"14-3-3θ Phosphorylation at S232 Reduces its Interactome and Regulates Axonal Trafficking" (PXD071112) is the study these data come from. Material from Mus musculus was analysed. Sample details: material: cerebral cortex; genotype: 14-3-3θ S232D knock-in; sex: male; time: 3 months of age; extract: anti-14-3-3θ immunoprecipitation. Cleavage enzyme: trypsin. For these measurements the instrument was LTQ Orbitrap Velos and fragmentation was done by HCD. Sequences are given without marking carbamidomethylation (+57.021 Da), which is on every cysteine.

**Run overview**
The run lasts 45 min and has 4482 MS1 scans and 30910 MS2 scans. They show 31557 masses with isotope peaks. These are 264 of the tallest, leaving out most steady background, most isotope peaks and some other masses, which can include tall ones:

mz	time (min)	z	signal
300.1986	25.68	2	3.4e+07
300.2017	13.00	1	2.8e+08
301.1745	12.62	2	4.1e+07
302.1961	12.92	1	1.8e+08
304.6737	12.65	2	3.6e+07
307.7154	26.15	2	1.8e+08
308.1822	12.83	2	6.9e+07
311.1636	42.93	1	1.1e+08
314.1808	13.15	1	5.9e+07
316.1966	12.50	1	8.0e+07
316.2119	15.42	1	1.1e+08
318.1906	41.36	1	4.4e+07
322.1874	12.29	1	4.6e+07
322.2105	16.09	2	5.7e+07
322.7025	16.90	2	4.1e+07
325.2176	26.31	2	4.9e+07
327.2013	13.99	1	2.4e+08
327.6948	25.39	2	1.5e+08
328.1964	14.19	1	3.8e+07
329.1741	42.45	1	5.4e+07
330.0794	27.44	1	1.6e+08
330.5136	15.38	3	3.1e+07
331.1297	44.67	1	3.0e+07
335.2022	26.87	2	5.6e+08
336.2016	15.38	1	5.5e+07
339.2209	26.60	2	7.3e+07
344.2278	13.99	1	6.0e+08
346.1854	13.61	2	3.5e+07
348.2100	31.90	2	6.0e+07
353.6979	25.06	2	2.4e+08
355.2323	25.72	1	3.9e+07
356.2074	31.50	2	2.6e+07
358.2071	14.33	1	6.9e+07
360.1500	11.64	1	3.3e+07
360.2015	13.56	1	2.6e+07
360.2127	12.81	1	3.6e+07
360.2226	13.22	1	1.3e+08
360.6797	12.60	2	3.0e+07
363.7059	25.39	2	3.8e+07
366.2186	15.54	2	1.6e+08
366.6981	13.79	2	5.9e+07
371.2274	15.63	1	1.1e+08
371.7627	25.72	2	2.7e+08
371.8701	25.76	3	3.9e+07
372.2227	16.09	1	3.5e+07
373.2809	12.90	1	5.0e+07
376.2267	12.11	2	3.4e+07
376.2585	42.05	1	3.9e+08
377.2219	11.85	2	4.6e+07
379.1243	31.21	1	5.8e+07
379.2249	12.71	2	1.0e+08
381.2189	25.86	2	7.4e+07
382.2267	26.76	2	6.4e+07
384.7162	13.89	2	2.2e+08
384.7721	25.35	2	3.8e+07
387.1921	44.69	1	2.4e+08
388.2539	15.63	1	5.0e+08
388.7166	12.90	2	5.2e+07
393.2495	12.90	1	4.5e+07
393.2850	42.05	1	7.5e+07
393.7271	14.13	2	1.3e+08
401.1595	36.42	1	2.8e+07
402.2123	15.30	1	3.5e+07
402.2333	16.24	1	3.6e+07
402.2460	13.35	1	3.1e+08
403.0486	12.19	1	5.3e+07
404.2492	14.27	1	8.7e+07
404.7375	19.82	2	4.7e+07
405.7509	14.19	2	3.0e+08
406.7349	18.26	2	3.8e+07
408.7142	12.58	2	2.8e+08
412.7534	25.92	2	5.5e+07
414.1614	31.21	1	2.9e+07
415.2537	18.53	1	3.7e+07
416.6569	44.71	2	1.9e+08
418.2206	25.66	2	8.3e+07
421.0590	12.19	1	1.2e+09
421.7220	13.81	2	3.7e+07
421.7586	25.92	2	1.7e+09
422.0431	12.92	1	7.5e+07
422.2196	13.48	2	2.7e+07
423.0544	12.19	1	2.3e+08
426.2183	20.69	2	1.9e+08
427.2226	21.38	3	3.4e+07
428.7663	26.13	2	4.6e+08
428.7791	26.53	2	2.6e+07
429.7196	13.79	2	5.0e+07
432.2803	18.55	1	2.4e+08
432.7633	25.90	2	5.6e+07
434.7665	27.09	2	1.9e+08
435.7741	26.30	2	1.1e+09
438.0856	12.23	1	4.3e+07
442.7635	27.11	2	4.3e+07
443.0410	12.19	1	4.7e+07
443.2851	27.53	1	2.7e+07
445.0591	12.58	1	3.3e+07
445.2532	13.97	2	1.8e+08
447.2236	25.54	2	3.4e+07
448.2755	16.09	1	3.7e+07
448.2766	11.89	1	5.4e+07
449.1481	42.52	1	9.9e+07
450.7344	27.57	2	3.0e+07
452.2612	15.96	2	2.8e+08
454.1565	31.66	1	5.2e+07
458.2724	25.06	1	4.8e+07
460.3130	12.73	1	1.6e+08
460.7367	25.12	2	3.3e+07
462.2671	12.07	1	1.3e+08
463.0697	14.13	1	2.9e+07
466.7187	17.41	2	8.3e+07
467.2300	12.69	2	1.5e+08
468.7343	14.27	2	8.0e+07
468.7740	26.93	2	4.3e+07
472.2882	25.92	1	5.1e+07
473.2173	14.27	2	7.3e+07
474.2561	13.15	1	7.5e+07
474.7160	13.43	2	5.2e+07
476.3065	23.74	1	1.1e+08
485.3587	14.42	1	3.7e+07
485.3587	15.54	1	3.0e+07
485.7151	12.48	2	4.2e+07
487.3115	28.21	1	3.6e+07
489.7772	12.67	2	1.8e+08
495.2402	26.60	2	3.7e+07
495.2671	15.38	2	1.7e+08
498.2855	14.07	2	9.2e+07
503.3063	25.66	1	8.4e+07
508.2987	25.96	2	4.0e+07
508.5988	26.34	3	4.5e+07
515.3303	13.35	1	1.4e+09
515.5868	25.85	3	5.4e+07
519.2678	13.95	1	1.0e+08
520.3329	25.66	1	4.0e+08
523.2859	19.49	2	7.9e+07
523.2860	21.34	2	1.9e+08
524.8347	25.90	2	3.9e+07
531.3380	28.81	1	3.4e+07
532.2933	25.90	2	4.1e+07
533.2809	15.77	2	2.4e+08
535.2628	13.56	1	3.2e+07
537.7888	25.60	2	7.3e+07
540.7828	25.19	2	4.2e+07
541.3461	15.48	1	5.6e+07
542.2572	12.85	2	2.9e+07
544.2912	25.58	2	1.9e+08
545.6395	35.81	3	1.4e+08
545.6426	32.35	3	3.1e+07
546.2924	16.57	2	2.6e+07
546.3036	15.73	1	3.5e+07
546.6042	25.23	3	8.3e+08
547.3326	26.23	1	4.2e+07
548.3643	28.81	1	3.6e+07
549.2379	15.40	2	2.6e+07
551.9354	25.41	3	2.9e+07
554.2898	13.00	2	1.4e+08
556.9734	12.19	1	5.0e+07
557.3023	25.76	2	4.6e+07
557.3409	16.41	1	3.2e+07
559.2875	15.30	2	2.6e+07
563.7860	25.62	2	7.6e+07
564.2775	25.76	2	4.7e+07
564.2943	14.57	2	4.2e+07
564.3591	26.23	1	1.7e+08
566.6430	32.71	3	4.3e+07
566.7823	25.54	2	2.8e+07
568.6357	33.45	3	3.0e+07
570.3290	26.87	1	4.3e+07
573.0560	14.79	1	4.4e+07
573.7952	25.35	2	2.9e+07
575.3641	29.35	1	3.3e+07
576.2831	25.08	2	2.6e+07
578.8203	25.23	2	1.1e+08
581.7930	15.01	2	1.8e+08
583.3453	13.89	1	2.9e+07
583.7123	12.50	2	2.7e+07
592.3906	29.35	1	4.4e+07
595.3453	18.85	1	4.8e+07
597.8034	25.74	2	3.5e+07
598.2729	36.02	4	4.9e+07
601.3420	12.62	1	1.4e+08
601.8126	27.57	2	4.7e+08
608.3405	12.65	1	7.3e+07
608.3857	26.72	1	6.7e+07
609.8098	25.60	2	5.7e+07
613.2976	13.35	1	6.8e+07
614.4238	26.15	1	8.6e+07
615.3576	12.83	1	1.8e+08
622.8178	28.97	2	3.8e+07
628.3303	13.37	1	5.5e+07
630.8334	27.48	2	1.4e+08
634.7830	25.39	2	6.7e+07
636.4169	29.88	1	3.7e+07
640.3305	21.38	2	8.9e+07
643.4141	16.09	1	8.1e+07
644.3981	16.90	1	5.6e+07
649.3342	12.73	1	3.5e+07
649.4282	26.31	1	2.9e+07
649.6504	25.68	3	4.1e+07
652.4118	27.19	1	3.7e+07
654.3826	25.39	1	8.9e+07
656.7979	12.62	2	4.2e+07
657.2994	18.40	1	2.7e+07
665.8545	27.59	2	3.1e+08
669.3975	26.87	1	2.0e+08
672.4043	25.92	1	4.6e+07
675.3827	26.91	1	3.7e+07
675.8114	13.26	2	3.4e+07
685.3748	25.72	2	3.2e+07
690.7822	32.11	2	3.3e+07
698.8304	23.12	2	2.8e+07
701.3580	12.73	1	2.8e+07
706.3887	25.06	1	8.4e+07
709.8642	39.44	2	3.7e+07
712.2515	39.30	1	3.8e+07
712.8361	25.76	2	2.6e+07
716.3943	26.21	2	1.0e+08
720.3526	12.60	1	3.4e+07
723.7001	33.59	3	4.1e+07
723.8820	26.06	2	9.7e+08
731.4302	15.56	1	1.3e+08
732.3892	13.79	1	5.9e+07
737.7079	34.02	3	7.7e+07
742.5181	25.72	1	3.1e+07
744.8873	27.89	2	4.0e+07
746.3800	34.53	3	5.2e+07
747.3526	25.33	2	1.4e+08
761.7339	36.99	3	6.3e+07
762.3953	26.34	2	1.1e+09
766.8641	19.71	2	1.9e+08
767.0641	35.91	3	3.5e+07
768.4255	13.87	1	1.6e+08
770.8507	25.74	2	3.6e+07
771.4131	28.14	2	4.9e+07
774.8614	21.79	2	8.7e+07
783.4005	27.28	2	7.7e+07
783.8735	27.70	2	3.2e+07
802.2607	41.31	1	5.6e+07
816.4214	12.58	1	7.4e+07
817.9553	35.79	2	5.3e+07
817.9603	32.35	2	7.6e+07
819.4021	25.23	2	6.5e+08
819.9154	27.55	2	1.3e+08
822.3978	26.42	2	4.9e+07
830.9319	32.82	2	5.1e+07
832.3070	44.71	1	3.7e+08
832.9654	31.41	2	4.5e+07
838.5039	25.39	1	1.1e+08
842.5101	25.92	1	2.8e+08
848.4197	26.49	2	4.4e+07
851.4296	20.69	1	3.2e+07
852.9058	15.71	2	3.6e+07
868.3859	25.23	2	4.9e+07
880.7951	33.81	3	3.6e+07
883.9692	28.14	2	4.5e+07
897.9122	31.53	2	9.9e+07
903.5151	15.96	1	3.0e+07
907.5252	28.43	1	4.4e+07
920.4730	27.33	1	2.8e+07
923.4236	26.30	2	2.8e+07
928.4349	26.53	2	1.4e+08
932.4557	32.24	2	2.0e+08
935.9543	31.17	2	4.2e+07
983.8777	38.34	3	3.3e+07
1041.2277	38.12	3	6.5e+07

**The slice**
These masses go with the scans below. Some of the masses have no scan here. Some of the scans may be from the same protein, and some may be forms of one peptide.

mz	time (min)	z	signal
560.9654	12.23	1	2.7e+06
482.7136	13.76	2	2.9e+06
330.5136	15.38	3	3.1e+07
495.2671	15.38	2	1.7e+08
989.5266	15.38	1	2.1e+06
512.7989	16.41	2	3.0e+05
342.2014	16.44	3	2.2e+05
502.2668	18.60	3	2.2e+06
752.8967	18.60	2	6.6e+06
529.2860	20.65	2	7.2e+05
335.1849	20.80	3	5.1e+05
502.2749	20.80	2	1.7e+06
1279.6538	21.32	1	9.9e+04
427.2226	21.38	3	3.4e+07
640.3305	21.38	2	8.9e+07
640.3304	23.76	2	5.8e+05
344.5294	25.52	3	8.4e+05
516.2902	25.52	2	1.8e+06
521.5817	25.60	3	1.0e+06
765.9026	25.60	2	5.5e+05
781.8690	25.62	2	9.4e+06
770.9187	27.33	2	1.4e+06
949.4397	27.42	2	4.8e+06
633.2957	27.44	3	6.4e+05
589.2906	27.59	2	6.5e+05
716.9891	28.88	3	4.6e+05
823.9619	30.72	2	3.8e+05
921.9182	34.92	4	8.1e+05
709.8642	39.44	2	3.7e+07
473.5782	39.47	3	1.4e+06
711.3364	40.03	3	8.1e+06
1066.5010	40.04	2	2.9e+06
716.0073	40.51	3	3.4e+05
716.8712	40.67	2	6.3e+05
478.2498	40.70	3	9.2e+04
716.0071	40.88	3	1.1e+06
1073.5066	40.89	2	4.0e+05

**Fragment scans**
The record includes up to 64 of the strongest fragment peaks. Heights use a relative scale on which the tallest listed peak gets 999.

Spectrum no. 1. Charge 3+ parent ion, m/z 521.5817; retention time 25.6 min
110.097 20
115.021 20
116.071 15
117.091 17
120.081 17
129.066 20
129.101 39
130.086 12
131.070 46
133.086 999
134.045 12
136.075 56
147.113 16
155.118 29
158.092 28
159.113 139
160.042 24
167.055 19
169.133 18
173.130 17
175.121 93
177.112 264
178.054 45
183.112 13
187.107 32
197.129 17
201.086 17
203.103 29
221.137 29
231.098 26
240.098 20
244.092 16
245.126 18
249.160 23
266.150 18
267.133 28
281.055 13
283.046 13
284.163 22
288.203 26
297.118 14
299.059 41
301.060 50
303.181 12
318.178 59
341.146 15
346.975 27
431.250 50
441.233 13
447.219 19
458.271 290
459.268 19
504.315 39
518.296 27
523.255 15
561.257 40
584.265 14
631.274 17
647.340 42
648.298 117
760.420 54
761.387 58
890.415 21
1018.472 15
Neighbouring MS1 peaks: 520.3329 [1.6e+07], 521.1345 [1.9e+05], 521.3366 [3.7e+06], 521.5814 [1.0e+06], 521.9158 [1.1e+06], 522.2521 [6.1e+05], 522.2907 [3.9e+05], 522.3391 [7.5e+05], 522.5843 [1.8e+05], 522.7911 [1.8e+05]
Plausible peptides:
  SVTEQGAELSNEE[Methyl]R, probability 85%
  something unlisted, probability 15%
From: 14-3-3 protein zeta/delta (Ywhaz, P63101)
Fragment ions: 175.121 = y1, 318.178 = y2, 447.219 = y3, 561.257 = y4, 648.298 = y5, 761.387 = y6, 890.415 = y7, 1018.472 = y9, 187.107 = b2, 158.092 = y1-17, 631.274 = y5-17, 584.265 = b6-18, 159.113 = a2

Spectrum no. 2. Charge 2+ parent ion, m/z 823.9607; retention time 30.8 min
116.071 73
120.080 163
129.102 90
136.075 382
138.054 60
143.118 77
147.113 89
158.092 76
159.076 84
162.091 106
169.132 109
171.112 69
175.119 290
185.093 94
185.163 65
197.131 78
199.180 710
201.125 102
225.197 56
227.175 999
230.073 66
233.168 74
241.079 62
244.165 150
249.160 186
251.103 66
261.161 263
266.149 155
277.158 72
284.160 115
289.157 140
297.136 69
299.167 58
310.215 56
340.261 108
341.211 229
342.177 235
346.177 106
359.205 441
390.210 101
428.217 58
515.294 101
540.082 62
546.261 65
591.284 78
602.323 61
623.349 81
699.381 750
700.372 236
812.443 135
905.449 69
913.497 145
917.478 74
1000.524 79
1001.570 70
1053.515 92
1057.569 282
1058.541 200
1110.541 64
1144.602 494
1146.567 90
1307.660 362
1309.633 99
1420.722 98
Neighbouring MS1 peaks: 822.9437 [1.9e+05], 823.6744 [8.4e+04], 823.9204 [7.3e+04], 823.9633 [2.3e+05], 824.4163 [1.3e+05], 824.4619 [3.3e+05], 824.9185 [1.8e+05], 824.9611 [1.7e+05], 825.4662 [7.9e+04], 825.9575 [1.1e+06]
Plausible peptides: no reliable match

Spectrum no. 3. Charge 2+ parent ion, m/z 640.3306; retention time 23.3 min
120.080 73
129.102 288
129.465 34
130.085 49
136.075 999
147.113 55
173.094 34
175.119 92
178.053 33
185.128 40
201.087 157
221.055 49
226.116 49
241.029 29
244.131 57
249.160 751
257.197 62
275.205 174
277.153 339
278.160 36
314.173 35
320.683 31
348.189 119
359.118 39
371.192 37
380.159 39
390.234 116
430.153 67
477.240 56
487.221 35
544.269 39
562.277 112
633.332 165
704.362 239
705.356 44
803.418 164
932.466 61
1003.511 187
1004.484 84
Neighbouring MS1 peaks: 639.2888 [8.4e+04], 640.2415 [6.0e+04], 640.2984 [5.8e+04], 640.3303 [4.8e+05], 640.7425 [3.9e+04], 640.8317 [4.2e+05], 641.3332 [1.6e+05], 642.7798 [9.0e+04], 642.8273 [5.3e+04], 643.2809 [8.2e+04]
Plausible peptides:
  YLAEVAAGDDKK, probability 99%
From: 14-3-3 protein zeta/delta (Ywhaz, P63101)
Fragment ions: 147.113 = y1, 275.205 = y2, 390.234 = y3, 562.277 = y5, 633.332 = y6, 704.362 = y7, 803.418 = y8, 932.466 = y9, 1003.511 = y10, 277.153 = b2, 348.189 = b3, 477.240 = b4, 129.102 = y1-18, 130.085 = y1-17, 257.197 = y2-18, 544.269 = y5-18, 249.160 = a2, 185.128 = int. LA, 201.087 = int. AE, 244.131 = int. DK, 314.173 = int. LAE, 359.118 = int. AGDD, 371.192 = int. AEVA, 136.075 = imm. Y

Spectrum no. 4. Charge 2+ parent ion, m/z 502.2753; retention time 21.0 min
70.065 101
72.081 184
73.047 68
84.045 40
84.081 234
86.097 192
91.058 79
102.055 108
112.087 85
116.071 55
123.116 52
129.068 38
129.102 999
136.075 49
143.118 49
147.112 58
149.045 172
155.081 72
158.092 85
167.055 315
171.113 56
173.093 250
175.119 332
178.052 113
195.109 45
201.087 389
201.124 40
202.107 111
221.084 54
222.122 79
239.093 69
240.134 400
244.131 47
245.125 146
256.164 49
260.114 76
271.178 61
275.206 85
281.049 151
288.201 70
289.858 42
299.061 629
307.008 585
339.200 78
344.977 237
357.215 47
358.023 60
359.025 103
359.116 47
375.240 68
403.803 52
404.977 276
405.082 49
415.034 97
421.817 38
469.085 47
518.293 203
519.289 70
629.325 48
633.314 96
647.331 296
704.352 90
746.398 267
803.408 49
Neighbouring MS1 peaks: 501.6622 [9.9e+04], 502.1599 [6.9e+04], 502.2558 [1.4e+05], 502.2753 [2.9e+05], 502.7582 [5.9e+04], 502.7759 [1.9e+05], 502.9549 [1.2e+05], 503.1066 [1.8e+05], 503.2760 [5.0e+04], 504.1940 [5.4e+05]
Plausible peptides:
  EKVETELR, probability 85%
  something unlisted, probability 15%
Fragment ions: 175.119 = y1, 288.201 = y2, 518.293 = y4, 647.331 = y5, 746.398 = y6, 357.215 = b3, 158.092 = y1-17, 271.178 = y2-17, 629.325 = y5-18, 240.134 = b2-18, 339.200 = b3-18, 102.055 = a1, 72.081 = imm. V, 84.045 = imm. E-18, 84.081 = imm. K-17, 86.097 = imm. L/I, 112.087 = imm. R-17

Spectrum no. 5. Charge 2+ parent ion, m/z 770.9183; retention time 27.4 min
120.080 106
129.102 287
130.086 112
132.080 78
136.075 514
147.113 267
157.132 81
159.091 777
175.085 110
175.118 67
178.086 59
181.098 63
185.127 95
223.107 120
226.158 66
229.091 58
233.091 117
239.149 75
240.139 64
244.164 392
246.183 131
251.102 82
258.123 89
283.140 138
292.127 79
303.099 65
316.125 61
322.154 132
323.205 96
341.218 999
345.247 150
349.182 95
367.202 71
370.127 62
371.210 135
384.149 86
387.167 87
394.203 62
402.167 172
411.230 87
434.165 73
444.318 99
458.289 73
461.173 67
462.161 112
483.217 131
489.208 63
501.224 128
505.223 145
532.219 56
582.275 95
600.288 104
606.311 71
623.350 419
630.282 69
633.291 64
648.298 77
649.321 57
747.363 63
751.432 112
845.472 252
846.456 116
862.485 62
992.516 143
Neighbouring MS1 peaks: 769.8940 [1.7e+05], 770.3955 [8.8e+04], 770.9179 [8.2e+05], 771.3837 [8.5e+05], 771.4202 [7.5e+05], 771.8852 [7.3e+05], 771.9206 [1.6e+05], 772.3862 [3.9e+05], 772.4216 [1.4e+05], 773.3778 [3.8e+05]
Plausible peptides:
  LAWYQQKPGQPPK, probability 90%
  LSWFQQKPGQPPK, probability 10%
The evidence is split between these peptides.
Fragment ions (best match): 147.113 = y1, 244.164 = y2, 341.218 = y3, 623.350 = y6, 751.432 = y7, 185.127 = b2, 371.210 = b3, 129.102 = y1-18, 130.086 = y1-17, 323.205 = y3-18, 862.485 = y8-17, 157.132 = a2, 258.123 = int. AW, 283.140 = int. PGQ, 292.127 = int. YQ, 136.075 = imm. Y, 159.091 = imm. W

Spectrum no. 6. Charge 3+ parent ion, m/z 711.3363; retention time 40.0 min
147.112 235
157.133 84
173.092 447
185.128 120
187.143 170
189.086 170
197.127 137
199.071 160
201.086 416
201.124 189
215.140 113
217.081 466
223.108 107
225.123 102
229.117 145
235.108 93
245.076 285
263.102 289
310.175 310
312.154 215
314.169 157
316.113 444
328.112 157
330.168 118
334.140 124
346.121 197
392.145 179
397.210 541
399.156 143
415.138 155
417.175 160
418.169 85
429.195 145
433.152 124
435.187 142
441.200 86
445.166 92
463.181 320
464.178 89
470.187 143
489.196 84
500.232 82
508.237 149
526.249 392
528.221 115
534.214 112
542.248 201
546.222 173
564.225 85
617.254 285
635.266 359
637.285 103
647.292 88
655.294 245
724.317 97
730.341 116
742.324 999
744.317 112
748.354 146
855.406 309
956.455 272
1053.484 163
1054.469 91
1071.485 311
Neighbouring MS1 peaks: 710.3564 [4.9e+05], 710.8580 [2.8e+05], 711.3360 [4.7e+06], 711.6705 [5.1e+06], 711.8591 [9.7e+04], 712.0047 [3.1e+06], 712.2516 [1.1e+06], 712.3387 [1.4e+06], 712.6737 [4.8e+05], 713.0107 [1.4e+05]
Plausible peptides:
  TAFDEAIAELDTLSEESYK, probability 99%
From: 14-3-3 protein zeta/delta (Ywhaz, P63101)
Fragment ions: 147.112 = y1, 310.175 = y2, 397.210 = y3, 526.249 = y4, 655.294 = y5, 742.324 = y6, 855.406 = y7, 956.455 = y8, 1071.485 = y9, 173.092 = b2, 435.187 = b4, 564.225 = b5, 635.266 = b6, 748.354 = b7, 508.237 = y4-18, 637.285 = y5-18, 724.317 = y6-18, 1053.484 = y9-18, 417.175 = b4-18, 546.222 = b5-18, 617.254 = b6-18, 730.341 = b7-18, 157.133 = int. AI-28, 185.128 = int. AI, 187.143 = int. TL-28, 189.086 = int. DT-28, 197.127 = int. TL-18, 199.071 = int. DT-18, 201.086 = int. EA, 201.124 = int. LS, 215.140 = int. TL, 217.081 = int. DT, 229.117 = int. LD, 235.108 = int. FD-28, 245.076 = int. DE, 263.102 = int. FD, 312.154 = int. LDT-18, 314.169 = int. EAI, 316.113 = int. DEA, 330.168 = int. LDT, 334.140 = int. AFD, 392.145 = int. FDE, 429.195 = int. DEAI, 463.181 = int. AFDE

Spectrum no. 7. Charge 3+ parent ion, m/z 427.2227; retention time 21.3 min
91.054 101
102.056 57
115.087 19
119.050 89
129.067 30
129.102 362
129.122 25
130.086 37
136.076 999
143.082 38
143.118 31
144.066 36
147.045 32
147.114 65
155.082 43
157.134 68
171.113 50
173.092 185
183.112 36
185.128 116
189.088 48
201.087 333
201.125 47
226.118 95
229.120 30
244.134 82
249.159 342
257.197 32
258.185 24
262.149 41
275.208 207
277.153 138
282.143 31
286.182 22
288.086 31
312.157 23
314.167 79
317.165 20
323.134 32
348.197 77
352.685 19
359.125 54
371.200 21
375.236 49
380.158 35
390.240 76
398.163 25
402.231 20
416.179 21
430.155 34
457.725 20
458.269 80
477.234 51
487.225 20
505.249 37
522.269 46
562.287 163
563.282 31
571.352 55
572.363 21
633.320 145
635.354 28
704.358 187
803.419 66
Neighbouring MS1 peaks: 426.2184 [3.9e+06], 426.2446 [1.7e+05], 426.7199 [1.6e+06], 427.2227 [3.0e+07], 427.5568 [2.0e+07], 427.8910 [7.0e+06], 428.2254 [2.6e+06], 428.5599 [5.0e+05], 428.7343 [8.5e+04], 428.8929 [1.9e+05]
The same neutral mass as scan 3, at another charge, but 2 min earlier. The peaks in common include scan 3's b4, y1, y2, y3, y5, y6, y7 and y8.
Plausible peptides:
  YLAEVAAGDDKK, probability 99%
From: 14-3-3 protein zeta/delta (Ywhaz, P63101)
Fragment ions: 147.114 = y1, 275.208 = y2, 390.240 = y3, 562.287 = y5, 633.320 = y6, 317.165 = y6^2, 704.358 = y7, 352.685 = y7^2, 803.419 = y8, 277.153 = b2, 348.197 = b3, 477.234 = b4, 129.102 = y1-18, 130.086 = y1-17, 257.197 = y2-18, 258.185 = y2-17, 457.725 = y9-18^2, 249.159 = a2, 115.087 = int. AA-28, 129.067 = int. AG, 143.082 = int. AA, 143.118 = int. VA-28, 157.134 = int. LA-28, 171.113 = int. VA, 173.092 = int. AE-28, 185.128 = int. LA, 201.087 = int. AE, 201.125 = int. EV-28, 229.120 = int. EV, 416.179 = int. GDDK, 102.056 = imm. E, 136.076 = imm. Y

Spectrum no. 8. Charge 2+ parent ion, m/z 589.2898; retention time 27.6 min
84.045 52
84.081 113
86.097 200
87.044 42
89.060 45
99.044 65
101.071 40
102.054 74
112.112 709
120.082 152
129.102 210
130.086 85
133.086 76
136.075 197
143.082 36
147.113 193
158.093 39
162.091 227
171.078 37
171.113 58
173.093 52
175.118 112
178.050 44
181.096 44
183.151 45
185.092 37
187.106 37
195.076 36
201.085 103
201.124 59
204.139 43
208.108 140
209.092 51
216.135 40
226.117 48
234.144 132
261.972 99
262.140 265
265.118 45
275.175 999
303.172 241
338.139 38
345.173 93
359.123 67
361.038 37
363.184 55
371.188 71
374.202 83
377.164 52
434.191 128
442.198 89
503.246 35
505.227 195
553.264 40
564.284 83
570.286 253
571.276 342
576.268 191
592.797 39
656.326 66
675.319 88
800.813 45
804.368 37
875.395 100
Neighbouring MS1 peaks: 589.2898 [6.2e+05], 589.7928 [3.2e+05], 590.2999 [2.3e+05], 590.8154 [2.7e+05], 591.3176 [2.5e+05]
Plausible peptides:
  [Delta:H(2)C(2)]-YLAEVAAGDDK, probability 85%
  something unlisted, probability 15%
From: 14-3-3 protein zeta/delta (Ywhaz, P63101)
Fragment ions: 147.113 = y1, 262.140 = y2, 377.164 = y3, 434.191 = y4, 505.227 = y5, 576.268 = y6, 675.319 = y7, 804.368 = y8, 875.395 = y9, 303.172 = b2, 374.202 = b3, 503.246 = b4, 129.102 = y1-18, 130.086 = y1-17, 162.091 = a1, 275.175 = a2, 143.082 = int. AA, 171.113 = int. VA, 173.093 = int. AE-28, 201.085 = int. AE, 371.188 = int. AEVA, 84.045 = imm. E-18, 84.081 = imm. K-17, 86.097 = imm. L/I, 102.054 = imm. E, 136.075 = imm. Y

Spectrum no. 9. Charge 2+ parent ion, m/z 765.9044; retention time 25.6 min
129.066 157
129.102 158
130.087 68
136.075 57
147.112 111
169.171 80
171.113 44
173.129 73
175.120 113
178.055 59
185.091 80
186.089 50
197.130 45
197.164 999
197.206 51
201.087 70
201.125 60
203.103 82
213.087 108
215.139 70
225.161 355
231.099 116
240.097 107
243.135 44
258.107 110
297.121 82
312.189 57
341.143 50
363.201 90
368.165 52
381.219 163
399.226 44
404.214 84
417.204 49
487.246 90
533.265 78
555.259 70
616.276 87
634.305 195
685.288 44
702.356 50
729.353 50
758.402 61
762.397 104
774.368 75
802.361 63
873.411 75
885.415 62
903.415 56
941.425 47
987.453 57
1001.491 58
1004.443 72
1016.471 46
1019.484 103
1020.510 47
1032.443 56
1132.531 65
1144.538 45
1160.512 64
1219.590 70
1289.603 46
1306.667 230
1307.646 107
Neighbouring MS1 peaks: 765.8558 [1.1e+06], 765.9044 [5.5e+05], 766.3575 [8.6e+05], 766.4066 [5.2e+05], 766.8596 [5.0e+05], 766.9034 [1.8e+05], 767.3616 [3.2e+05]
Plausible peptides:
  [Delta:H(2)C(2)]-VVSSIEQKTEGAEK, probability 80%
  something unlisted, probability 20%
From: 14-3-3 protein zeta/delta (Ywhaz, P63101), if the peptide is right
Fragment ions: 147.112 = y1, 404.214 = y4, 533.265 = y5, 634.305 = y6, 762.397 = y7, 1019.484 = y9, 1306.667 = y12, 225.161 = b2, 312.189 = b3, 399.226 = b4, 129.102 = y1-18, 130.087 = y1-17, 1001.491 = y9-18, 1289.603 = y12-17, 381.219 = b4-18, 197.164 = a2, 129.066 = int. GA, 173.129 = int. SI-28, 201.087 = int. AE, 201.125 = int. SI, 203.103 = int. TE-28, 213.087 = int. TE-18, 215.139 = int. IE-28, 231.099 = int. TE, 240.097 = int. EQ-18, 243.135 = int. IE, 258.107 = int. EQ

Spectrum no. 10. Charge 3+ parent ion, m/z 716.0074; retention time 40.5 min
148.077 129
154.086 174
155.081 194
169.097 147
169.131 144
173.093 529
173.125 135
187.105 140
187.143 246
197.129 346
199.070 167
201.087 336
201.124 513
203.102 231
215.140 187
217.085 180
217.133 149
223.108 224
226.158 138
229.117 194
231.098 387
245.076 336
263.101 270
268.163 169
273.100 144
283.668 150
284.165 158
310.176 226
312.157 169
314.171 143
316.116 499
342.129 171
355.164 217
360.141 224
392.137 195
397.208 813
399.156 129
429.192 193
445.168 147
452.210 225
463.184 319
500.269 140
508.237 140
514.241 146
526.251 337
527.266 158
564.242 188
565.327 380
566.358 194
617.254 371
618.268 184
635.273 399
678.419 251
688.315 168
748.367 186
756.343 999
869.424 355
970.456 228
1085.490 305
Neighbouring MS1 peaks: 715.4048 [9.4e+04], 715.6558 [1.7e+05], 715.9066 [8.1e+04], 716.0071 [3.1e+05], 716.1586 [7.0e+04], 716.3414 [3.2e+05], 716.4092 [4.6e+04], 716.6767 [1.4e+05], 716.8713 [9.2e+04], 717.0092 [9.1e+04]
Against scan 6, the neutral mass is about 14.01 Da heavier. Shared peaks include scan 6's b2, b6, y2, y3 and y4. Moved by the same mass: that scan's y6 to 756.343, y7 to 869.424, y9 to 1085.490.
Plausible peptides:
  TAFDEAIAELDTLSE[Methyl]ESYK, probability 85%
  something unlisted, probability 15%
From: 14-3-3 protein zeta/delta (Ywhaz, P63101)
Fragment ions: 310.176 = y2, 397.208 = y3, 526.251 = y4, 756.343 = y6, 869.424 = y7, 1085.490 = y9, 173.093 = b2, 635.273 = b6, 508.237 = y4-18, 155.081 = b2-18, 617.254 = b6-18, 314.171 = int. EAI, 316.116 = int. DEA, 342.129 = int. SE[Methyl]E-18, 360.141 = int. SE[Methyl]E, 463.184 = int. AFDE

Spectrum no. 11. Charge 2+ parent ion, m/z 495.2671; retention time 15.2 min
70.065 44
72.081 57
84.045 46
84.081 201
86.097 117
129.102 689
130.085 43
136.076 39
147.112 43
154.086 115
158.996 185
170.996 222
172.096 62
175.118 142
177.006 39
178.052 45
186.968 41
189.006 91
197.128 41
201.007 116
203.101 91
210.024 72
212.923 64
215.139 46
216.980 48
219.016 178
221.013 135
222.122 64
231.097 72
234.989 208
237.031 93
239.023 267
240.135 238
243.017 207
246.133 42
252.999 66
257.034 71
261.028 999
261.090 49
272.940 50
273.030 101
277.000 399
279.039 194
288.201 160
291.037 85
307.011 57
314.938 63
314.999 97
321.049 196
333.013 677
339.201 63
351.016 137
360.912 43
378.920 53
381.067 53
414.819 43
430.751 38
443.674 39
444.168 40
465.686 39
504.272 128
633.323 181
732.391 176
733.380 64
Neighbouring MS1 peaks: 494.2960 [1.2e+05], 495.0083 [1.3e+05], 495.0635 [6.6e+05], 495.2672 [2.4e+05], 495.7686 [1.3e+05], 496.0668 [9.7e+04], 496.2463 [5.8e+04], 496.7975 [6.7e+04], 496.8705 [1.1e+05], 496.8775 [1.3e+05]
Plausible peptides:
  EKVESELR, probability 90%
From: 14-3-3 protein theta (Ywhaq, P68254)
Fragment ions: 175.118 = y1, 288.201 = y2, 504.272 = y4, 633.323 = y5, 732.391 = y6, 430.751 = y7^2, 240.135 = b2-18, 339.201 = b3-18, 72.081 = imm. V, 84.045 = imm. E-18, 84.081 = imm. K-17, 86.097 = imm. L/I

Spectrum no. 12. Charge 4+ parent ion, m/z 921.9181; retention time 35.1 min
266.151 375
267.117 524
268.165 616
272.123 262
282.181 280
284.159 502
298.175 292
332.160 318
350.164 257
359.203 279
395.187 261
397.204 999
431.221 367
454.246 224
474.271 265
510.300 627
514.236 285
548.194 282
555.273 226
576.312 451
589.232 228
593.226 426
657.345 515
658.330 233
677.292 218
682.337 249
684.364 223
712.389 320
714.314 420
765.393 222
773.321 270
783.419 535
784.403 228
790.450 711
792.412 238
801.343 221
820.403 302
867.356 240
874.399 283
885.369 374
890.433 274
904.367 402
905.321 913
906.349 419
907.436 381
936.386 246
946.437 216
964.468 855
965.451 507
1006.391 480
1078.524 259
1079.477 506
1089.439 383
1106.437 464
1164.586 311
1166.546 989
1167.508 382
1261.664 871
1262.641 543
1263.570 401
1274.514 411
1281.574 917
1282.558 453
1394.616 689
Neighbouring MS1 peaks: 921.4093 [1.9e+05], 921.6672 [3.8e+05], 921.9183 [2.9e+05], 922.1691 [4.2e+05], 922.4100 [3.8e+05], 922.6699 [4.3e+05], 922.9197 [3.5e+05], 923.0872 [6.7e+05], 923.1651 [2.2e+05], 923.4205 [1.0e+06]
Plausible peptides:
  SGFHTVPGQPGCQDINECLRFGTCSQLCNNTK as its M+2 isotope, probability 40%
  SYPTYCHQKSFECLHPEIKFSHNGTCAAEGK as its M+1 isotope, probability 5%
  something unlisted, probability 55%
The evidence is split between these peptides.
From: Prolow-density lipoprotein receptor-related protein 1 (Lrp1, Q91ZX7), if the peptide is right
Fragment ions (best match): 964.468 = y8, 1282.558 = y11, 677.292 = b13^2, 946.437 = y8-18, 1394.616 = b25-18^2

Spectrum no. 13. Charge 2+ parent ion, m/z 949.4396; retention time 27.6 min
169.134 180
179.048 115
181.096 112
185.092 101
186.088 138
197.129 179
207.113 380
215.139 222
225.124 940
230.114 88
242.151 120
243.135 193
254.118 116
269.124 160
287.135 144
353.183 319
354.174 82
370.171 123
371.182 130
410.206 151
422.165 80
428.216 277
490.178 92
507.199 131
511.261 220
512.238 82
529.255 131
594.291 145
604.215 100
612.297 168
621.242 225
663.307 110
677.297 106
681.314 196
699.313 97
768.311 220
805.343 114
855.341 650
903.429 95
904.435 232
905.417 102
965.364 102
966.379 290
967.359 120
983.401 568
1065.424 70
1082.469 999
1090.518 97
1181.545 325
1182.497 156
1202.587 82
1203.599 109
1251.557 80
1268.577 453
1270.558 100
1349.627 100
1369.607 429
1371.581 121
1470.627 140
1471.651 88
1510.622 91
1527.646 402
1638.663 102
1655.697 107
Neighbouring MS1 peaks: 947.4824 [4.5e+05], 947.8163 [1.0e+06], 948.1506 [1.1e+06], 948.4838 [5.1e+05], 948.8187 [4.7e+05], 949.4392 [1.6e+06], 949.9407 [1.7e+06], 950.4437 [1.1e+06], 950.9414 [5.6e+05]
Plausible peptides:
  [Acetyl]-VTQGTTSVVQSFNRGDC, probability 85%
  something unlisted, probability 15%
Fragment ions: 179.048 = y1, 507.199 = y4, 621.242 = y5, 768.311 = y6, 855.341 = y7, 983.401 = y8, 1082.469 = y9, 1181.545 = y10, 1268.577 = y11, 1369.607 = y12, 243.135 = b2, 428.216 = b4, 529.255 = b5, 490.178 = y4-17, 604.215 = y5-17, 966.379 = y8-17, 1251.557 = y11-17, 225.124 = b2-18, 353.183 = b3-18, 410.206 = b4-18, 512.238 = b5-17, 612.297 = b6-18, 215.139 = a2, 186.088 = int. QG, 230.114 = int. TQ, 269.124 = int. TQG-18, 287.135 = int. TQG

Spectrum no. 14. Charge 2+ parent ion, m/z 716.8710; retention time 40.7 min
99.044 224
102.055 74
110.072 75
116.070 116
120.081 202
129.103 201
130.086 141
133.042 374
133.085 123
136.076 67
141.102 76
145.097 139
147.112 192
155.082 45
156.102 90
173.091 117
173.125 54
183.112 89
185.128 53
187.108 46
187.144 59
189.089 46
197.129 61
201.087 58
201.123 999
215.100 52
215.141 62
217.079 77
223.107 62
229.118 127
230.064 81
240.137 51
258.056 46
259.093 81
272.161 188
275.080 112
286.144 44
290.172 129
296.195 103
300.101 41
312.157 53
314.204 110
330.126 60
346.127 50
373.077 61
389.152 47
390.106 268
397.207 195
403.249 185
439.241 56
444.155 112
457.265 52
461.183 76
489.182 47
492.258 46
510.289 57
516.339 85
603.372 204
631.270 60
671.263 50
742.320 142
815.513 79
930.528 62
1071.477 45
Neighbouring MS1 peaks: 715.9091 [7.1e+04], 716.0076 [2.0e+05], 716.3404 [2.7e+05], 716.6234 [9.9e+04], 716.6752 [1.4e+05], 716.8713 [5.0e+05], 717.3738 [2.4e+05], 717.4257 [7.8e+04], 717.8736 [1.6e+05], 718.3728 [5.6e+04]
Plausible peptides:
  DICNDVLSLLE[Methyl]K, probability 90%
From: 14-3-3 protein zeta/delta (Ywhaz, P63101)
Fragment ions: 147.112 = y1, 290.172 = y2, 403.249 = y3, 516.339 = y4, 603.372 = y5, 815.513 = y7, 229.118 = b2, 389.152 = b3, 129.103 = y1-18, 130.086 = y1-17, 272.161 = y2-18, 457.265 = y8-17^2, 201.123 = a2, 296.195 = int. LSL-18, 314.204 = int. LSL, 390.106 = int. CND, 133.042 = imm. C(cam)

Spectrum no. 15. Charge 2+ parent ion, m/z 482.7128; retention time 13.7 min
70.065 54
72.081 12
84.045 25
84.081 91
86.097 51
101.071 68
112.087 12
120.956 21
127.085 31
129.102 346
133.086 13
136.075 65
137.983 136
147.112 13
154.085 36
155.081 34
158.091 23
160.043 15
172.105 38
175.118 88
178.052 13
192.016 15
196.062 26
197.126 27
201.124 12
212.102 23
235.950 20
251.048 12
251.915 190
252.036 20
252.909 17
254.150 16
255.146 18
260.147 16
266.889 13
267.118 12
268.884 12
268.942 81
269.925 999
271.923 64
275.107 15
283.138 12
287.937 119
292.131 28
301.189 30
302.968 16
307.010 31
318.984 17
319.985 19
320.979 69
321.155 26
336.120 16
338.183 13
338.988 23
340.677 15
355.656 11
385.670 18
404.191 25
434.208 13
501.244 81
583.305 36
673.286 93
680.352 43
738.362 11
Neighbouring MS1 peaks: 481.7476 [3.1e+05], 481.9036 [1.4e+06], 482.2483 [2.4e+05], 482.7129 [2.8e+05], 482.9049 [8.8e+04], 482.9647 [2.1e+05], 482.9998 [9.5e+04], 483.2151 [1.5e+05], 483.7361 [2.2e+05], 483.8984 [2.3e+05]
Plausible peptides:
  M[Dioxidation]KGDYYR, probability 40%
  something unlisted, probability 60%
From: 14-3-3 protein zeta/delta (Ywhaz, P63101) (or a close relative), if the peptide is right
Fragment ions: 175.118 = y1, 338.183 = y2, 501.244 = y3, 673.286 = y5, 292.131 = b2, 158.091 = y1-17, 275.107 = b2-17, 321.155 = a3, 84.081 = imm. K-17, 112.087 = imm. R-17, 136.075 = imm. Y

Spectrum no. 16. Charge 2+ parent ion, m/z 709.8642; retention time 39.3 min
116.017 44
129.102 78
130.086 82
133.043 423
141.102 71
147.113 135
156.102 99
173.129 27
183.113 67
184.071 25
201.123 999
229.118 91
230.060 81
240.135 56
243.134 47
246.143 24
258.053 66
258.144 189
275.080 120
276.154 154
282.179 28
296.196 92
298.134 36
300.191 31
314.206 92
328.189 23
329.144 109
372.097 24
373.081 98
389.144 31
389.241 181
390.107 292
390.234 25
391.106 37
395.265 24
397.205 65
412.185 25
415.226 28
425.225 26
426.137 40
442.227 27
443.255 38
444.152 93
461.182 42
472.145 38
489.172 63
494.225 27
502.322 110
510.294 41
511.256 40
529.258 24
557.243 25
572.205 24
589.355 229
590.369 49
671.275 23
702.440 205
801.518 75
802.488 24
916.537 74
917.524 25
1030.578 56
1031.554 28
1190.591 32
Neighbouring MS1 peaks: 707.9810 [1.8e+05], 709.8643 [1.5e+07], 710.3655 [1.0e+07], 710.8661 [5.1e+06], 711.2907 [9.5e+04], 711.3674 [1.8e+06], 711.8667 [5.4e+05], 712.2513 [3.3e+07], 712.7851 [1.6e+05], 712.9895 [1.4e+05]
Relative to scan 14, this peptide measures about 14.01 Da lighter. The peaks in common include that scan's b2, b3 and y1. Shifted by that mass: scan 14's y2 to 276.154, y3 to 389.241, y4 to 502.322, y5 to 589.355.
Plausible peptides:
  DICNDVLSLLEK, probability 99%
From: 14-3-3 protein zeta/delta (Ywhaz, P63101)
Fragment ions: 147.113 = y1, 276.154 = y2, 389.241 = y3, 502.322 = y4, 589.355 = y5, 702.440 = y6, 801.518 = y7, 916.537 = y8, 1030.578 = y9, 1190.591 = y10, 229.118 = b2, 389.144 = b3, 129.102 = y1-18, 130.086 = y1-17, 258.144 = y2-18, 201.123 = a2, 243.134 = int. LE, 275.080 = int. CN, 282.179 = int. VLS-18, 296.196 = int. LSL-18, 300.191 = int. VLS, 314.206 = int. LSL, 328.189 = int. DVL, 329.144 = int. NDV, 390.107 = int. CND, 442.227 = int. NDVL, 489.172 = int. CNDV, 133.043 = imm. C(cam)

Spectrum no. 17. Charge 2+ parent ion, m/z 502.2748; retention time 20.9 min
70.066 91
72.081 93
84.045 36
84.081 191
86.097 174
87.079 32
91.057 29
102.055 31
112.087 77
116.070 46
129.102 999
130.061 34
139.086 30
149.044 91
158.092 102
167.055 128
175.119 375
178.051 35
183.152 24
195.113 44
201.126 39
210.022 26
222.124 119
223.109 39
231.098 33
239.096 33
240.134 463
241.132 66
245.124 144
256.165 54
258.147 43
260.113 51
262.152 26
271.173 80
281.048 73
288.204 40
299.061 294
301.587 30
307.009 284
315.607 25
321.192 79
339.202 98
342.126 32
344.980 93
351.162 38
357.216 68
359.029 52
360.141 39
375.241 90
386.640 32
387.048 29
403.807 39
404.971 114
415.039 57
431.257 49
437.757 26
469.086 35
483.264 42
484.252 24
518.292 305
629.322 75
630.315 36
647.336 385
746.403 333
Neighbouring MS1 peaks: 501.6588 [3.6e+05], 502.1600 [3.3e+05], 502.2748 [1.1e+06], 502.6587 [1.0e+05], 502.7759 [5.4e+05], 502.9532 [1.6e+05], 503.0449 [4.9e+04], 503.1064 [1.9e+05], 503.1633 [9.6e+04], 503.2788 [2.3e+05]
Same precursor as scan 4 and at about the same time. Shared peaks include scan 4's b3, y1, y2, y4, y5 and y6.
Plausible peptides:
  EKVETELR, probability 90%
Fragment ions: 175.119 = y1, 288.204 = y2, 518.292 = y4, 647.336 = y5, 746.403 = y6, 437.757 = y7^2, 258.147 = b2, 357.216 = b3, 158.092 = y1-17, 271.173 = y2-17, 629.322 = y5-18, 630.315 = y5-17, 240.134 = b2-18, 339.202 = b3-18, 102.055 = a1, 231.098 = int. ET, 360.141 = int. ETE, 72.081 = imm. V, 84.045 = imm. E-18, 84.081 = imm. K-17, 86.097 = imm. L/I, 112.087 = imm. R-17

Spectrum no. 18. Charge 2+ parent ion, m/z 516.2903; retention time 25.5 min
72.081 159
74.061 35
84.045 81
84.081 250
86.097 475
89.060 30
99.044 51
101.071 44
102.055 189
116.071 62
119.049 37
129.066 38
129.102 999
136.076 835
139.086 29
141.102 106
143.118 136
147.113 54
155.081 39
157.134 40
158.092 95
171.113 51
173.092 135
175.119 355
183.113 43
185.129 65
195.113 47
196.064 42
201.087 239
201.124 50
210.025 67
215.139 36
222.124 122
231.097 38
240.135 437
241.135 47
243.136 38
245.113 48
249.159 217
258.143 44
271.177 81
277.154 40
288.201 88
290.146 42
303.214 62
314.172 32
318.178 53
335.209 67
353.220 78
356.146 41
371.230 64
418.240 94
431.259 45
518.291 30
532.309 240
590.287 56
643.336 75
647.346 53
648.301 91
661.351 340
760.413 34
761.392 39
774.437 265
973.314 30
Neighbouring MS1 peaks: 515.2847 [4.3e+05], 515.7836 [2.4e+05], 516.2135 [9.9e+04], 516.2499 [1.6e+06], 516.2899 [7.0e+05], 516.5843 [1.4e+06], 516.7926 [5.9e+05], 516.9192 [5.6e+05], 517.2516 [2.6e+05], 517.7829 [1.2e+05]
Plausible peptides:
  EKIETE[Methyl]LR, probability 90%
From: 14-3-3 protein zeta/delta (Ywhaz, P63101)
Fragment ions: 175.119 = y1, 288.201 = y2, 431.259 = y3, 532.309 = y4, 661.351 = y5, 774.437 = y6, 258.143 = b2, 371.230 = b3, 158.092 = y1-17, 271.177 = y2-17, 643.336 = y5-18, 240.135 = b2-18, 353.220 = b3-18, 102.055 = a1, 74.061 = imm. T, 84.045 = imm. E-18, 84.081 = imm. K-17, 86.097 = imm. L/I

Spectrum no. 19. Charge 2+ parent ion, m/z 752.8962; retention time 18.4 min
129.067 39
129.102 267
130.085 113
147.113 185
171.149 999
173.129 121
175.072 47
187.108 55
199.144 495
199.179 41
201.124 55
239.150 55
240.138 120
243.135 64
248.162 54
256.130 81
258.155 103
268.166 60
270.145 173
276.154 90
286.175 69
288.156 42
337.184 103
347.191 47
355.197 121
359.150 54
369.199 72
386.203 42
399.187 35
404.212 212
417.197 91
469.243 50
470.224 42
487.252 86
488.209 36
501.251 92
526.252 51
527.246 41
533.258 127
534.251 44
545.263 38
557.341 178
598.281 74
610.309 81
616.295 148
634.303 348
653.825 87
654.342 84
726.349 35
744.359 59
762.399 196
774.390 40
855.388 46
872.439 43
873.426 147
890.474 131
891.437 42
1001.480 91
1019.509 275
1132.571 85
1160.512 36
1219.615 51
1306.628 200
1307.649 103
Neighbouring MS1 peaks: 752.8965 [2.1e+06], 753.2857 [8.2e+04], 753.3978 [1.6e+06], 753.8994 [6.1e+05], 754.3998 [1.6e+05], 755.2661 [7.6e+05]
Plausible peptides:
  VVSSIEQKTEGAEK, probability 99%
From: 14-3-3 protein zeta/delta (Ywhaz, P63101)
Fragment ions: 147.113 = y1, 276.154 = y2, 347.191 = y3, 404.212 = y4, 533.258 = y5, 634.303 = y6, 762.399 = y7, 1019.509 = y9, 1132.571 = y10, 1219.615 = y11, 610.309 = y11^2, 1306.628 = y12, 653.825 = y12^2, 199.144 = b2, 286.175 = b3, 129.102 = y1-18, 130.085 = y1-17, 386.203 = y4-18, 616.295 = y6-18, 872.439 = y8-18, 873.426 = y8-17, 1001.480 = y9-18, 501.251 = y9-18^2, 268.166 = b3-18, 355.197 = b4-18, 171.149 = a2, 173.129 = int. SI-28, 175.072 = int. SS, 187.108 = int. VS, 201.124 = int. SI, 243.135 = int. IE, 270.145 = int. SSI-18, 288.156 = int. SSI, 417.197 = int. SSIE, 487.252 = int. EQKT

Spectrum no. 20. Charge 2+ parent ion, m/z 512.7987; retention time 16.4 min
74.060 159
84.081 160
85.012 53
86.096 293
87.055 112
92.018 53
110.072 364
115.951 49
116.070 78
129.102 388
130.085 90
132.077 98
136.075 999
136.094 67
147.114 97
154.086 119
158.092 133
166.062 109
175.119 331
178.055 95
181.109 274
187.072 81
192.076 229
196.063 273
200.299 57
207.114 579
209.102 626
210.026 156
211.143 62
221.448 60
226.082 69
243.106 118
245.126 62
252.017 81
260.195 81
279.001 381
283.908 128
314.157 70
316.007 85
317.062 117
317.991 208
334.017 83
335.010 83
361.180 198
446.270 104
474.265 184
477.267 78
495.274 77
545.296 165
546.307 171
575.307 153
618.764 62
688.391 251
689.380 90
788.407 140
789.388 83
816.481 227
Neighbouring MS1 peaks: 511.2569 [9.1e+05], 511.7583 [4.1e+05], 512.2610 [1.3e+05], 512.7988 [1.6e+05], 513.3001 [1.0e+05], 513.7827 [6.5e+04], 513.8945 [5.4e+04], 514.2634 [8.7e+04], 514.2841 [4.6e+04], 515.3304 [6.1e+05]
Plausible peptides:
  AHKLEAISR, probability 85%
  something unlisted, probability 15%
From: Cyclin-Y (Ccny, Q8BGU5)
Fragment ions: 175.119 = y1, 446.270 = y4, 575.307 = y5, 688.391 = y6, 816.481 = y7, 477.267 = y8^2, 209.102 = b2, 158.092 = y1-17, 245.126 = y2-17, 181.109 = a2, 84.081 = imm. K-17, 86.096 = imm. L/I, 110.072 = imm. H

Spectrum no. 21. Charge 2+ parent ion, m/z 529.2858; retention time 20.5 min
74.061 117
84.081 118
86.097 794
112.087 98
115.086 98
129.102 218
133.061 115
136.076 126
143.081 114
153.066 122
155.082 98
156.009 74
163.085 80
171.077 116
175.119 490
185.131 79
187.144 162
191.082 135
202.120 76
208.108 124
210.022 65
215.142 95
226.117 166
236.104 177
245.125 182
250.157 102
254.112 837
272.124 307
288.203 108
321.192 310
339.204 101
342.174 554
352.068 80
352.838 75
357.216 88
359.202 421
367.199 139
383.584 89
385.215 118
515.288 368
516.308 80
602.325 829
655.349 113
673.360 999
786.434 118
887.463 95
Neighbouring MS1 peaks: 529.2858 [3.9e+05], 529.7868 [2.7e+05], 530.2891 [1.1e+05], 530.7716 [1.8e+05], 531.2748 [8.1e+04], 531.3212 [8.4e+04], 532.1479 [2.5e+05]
Plausible peptides:
  T[Dehydrated]STLASGVPSR, probability 45%
  TS[Dehydrated]TLASGVPSR, probability 40%
  something unlisted, probability 15%
The doubt is over which residue is modified.
Fragment ions (best match): 175.119 = y1, 359.202 = y3, 515.288 = y5, 602.325 = y6, 673.360 = y7, 786.434 = y8, 171.077 = b2, 272.124 = b3, 245.125 = y2-17, 342.174 = y3-17, 655.349 = y7-18, 153.066 = b2-18, 254.112 = b3-18, 367.199 = b4-18, 143.081 = a2, 74.061 = imm. T, 86.097 = imm. L/I, 112.087 = imm. R-17

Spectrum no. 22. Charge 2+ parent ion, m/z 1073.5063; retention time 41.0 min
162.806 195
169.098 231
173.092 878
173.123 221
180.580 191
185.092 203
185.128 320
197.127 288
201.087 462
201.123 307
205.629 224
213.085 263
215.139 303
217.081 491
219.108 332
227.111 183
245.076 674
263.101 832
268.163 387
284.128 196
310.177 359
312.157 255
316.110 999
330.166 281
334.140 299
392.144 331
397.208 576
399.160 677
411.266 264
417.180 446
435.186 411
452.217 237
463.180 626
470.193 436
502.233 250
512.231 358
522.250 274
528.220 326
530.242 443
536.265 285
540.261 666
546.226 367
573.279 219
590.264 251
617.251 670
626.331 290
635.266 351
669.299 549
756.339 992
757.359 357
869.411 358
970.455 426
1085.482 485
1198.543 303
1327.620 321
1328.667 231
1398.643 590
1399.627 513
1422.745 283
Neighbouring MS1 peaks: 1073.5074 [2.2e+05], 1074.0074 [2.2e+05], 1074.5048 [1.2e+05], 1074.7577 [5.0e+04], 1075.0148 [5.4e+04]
The same neutral mass as scan 10, in a different charge state and at about the same time. A modification may sit on another residue here, which would move the fragments between the two sites. The peaks in common include that scan's b2, b6, y2, y3, y6, y7 and y9.
Plausible peptides:
  TAFDEAIAELDTLSEE[Methyl]SYK, probability 90%
From: 14-3-3 protein zeta/delta (Ywhaz, P63101)
Fragment ions: 310.177 = y2, 397.208 = y3, 540.261 = y4, 669.299 = y5, 756.339 = y6, 869.411 = y7, 970.455 = y8, 1085.482 = y9, 1327.620 = y11, 1398.643 = y12, 173.092 = b2, 435.186 = b4, 635.266 = b6, 522.250 = y4-18, 417.180 = b4-18, 546.226 = b5-18, 617.251 = b6-18, 316.110 = int. DEA, 330.166 = int. LDT, 334.140 = int. AFD, 392.144 = int. FDE, 463.180 = int. AFDE

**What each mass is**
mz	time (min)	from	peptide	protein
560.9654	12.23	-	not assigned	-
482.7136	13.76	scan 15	M[Dioxidation]KGDYYR (only a guess)	Ywhaz (or a close relative), if the peptide is right
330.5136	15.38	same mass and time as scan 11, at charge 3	EKVESELR	Ywhaq
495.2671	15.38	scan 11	EKVESELR	Ywhaq
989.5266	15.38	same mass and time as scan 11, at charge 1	EKVESELR	Ywhaq
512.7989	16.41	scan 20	AHKLEAISR	Ccny
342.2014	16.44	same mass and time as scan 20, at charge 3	AHKLEAISR	Ccny
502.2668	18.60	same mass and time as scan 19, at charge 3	VVSSIEQKTEGAEK	Ywhaz
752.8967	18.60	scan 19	VVSSIEQKTEGAEK	Ywhaz
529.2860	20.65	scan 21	T[Dehydrated]STLASGVPSR (site uncertain)	-
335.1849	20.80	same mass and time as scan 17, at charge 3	EKVETELR	-
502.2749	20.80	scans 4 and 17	EKVETELR	-
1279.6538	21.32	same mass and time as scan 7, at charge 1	YLAEVAAGDDKK	Ywhaz
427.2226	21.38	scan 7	YLAEVAAGDDKK	Ywhaz
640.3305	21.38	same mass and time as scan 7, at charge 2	YLAEVAAGDDKK	Ywhaz
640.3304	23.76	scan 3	YLAEVAAGDDKK	Ywhaz
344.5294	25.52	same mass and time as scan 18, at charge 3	EKIETE[Methyl]LR	Ywhaz
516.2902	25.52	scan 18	EKIETE[Methyl]LR	Ywhaz
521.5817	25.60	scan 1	SVTEQGAELSNEE[Methyl]R	Ywhaz
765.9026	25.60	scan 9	[Delta:H(2)C(2)]-VVSSIEQKTEGAEK (uncertain)	Ywhaz, if the peptide is right
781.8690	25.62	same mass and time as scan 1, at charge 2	SVTEQGAELSNEE[Methyl]R	Ywhaz
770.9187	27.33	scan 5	LAWYQQKPGQPPK	-
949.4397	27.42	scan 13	[Acetyl]-VTQGTTSVVQSFNRGDC	-
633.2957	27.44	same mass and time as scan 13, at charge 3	[Acetyl]-VTQGTTSVVQSFNRGDC	-
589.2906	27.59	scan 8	[Delta:H(2)C(2)]-YLAEVAAGDDK	Ywhaz
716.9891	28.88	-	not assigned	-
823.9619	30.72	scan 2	not assigned	-
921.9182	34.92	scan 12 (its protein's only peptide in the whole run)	SGFHTVPGQPGCQDINECLRFGTCSQLCNNTK as its M+2 isotope (only a guess)	Lrp1, if the peptide is right (rests on one peptide)
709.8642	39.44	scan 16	DICNDVLSLLEK	Ywhaz
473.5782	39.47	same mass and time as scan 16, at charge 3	DICNDVLSLLEK	Ywhaz
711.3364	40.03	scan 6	TAFDEAIAELDTLSEESYK	Ywhaz
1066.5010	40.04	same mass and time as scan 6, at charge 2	TAFDEAIAELDTLSEESYK	Ywhaz
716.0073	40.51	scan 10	TAFDEAIAELDTLSE[Methyl]ESYK	Ywhaz
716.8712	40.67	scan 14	DICNDVLSLLE[Methyl]K	Ywhaz
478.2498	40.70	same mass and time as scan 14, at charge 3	DICNDVLSLLE[Methyl]K	Ywhaz
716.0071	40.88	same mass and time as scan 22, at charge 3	TAFDEAIAELDTLSEE[Methyl]SYK	Ywhaz
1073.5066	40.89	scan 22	TAFDEAIAELDTLSEE[Methyl]SYK	Ywhaz

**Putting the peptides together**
- Scans 1, 3, 6, 7, 8, 10, 14, 16, 18, 19 and 22: 7 peptides of 14-3-3 protein zeta/delta (Ywhaz, P63101). These scans cover residues 28-41, 61-74, 84-103, 128-139 and 194-212 of its 245 residues. Scans 9 and 15 may belong here too.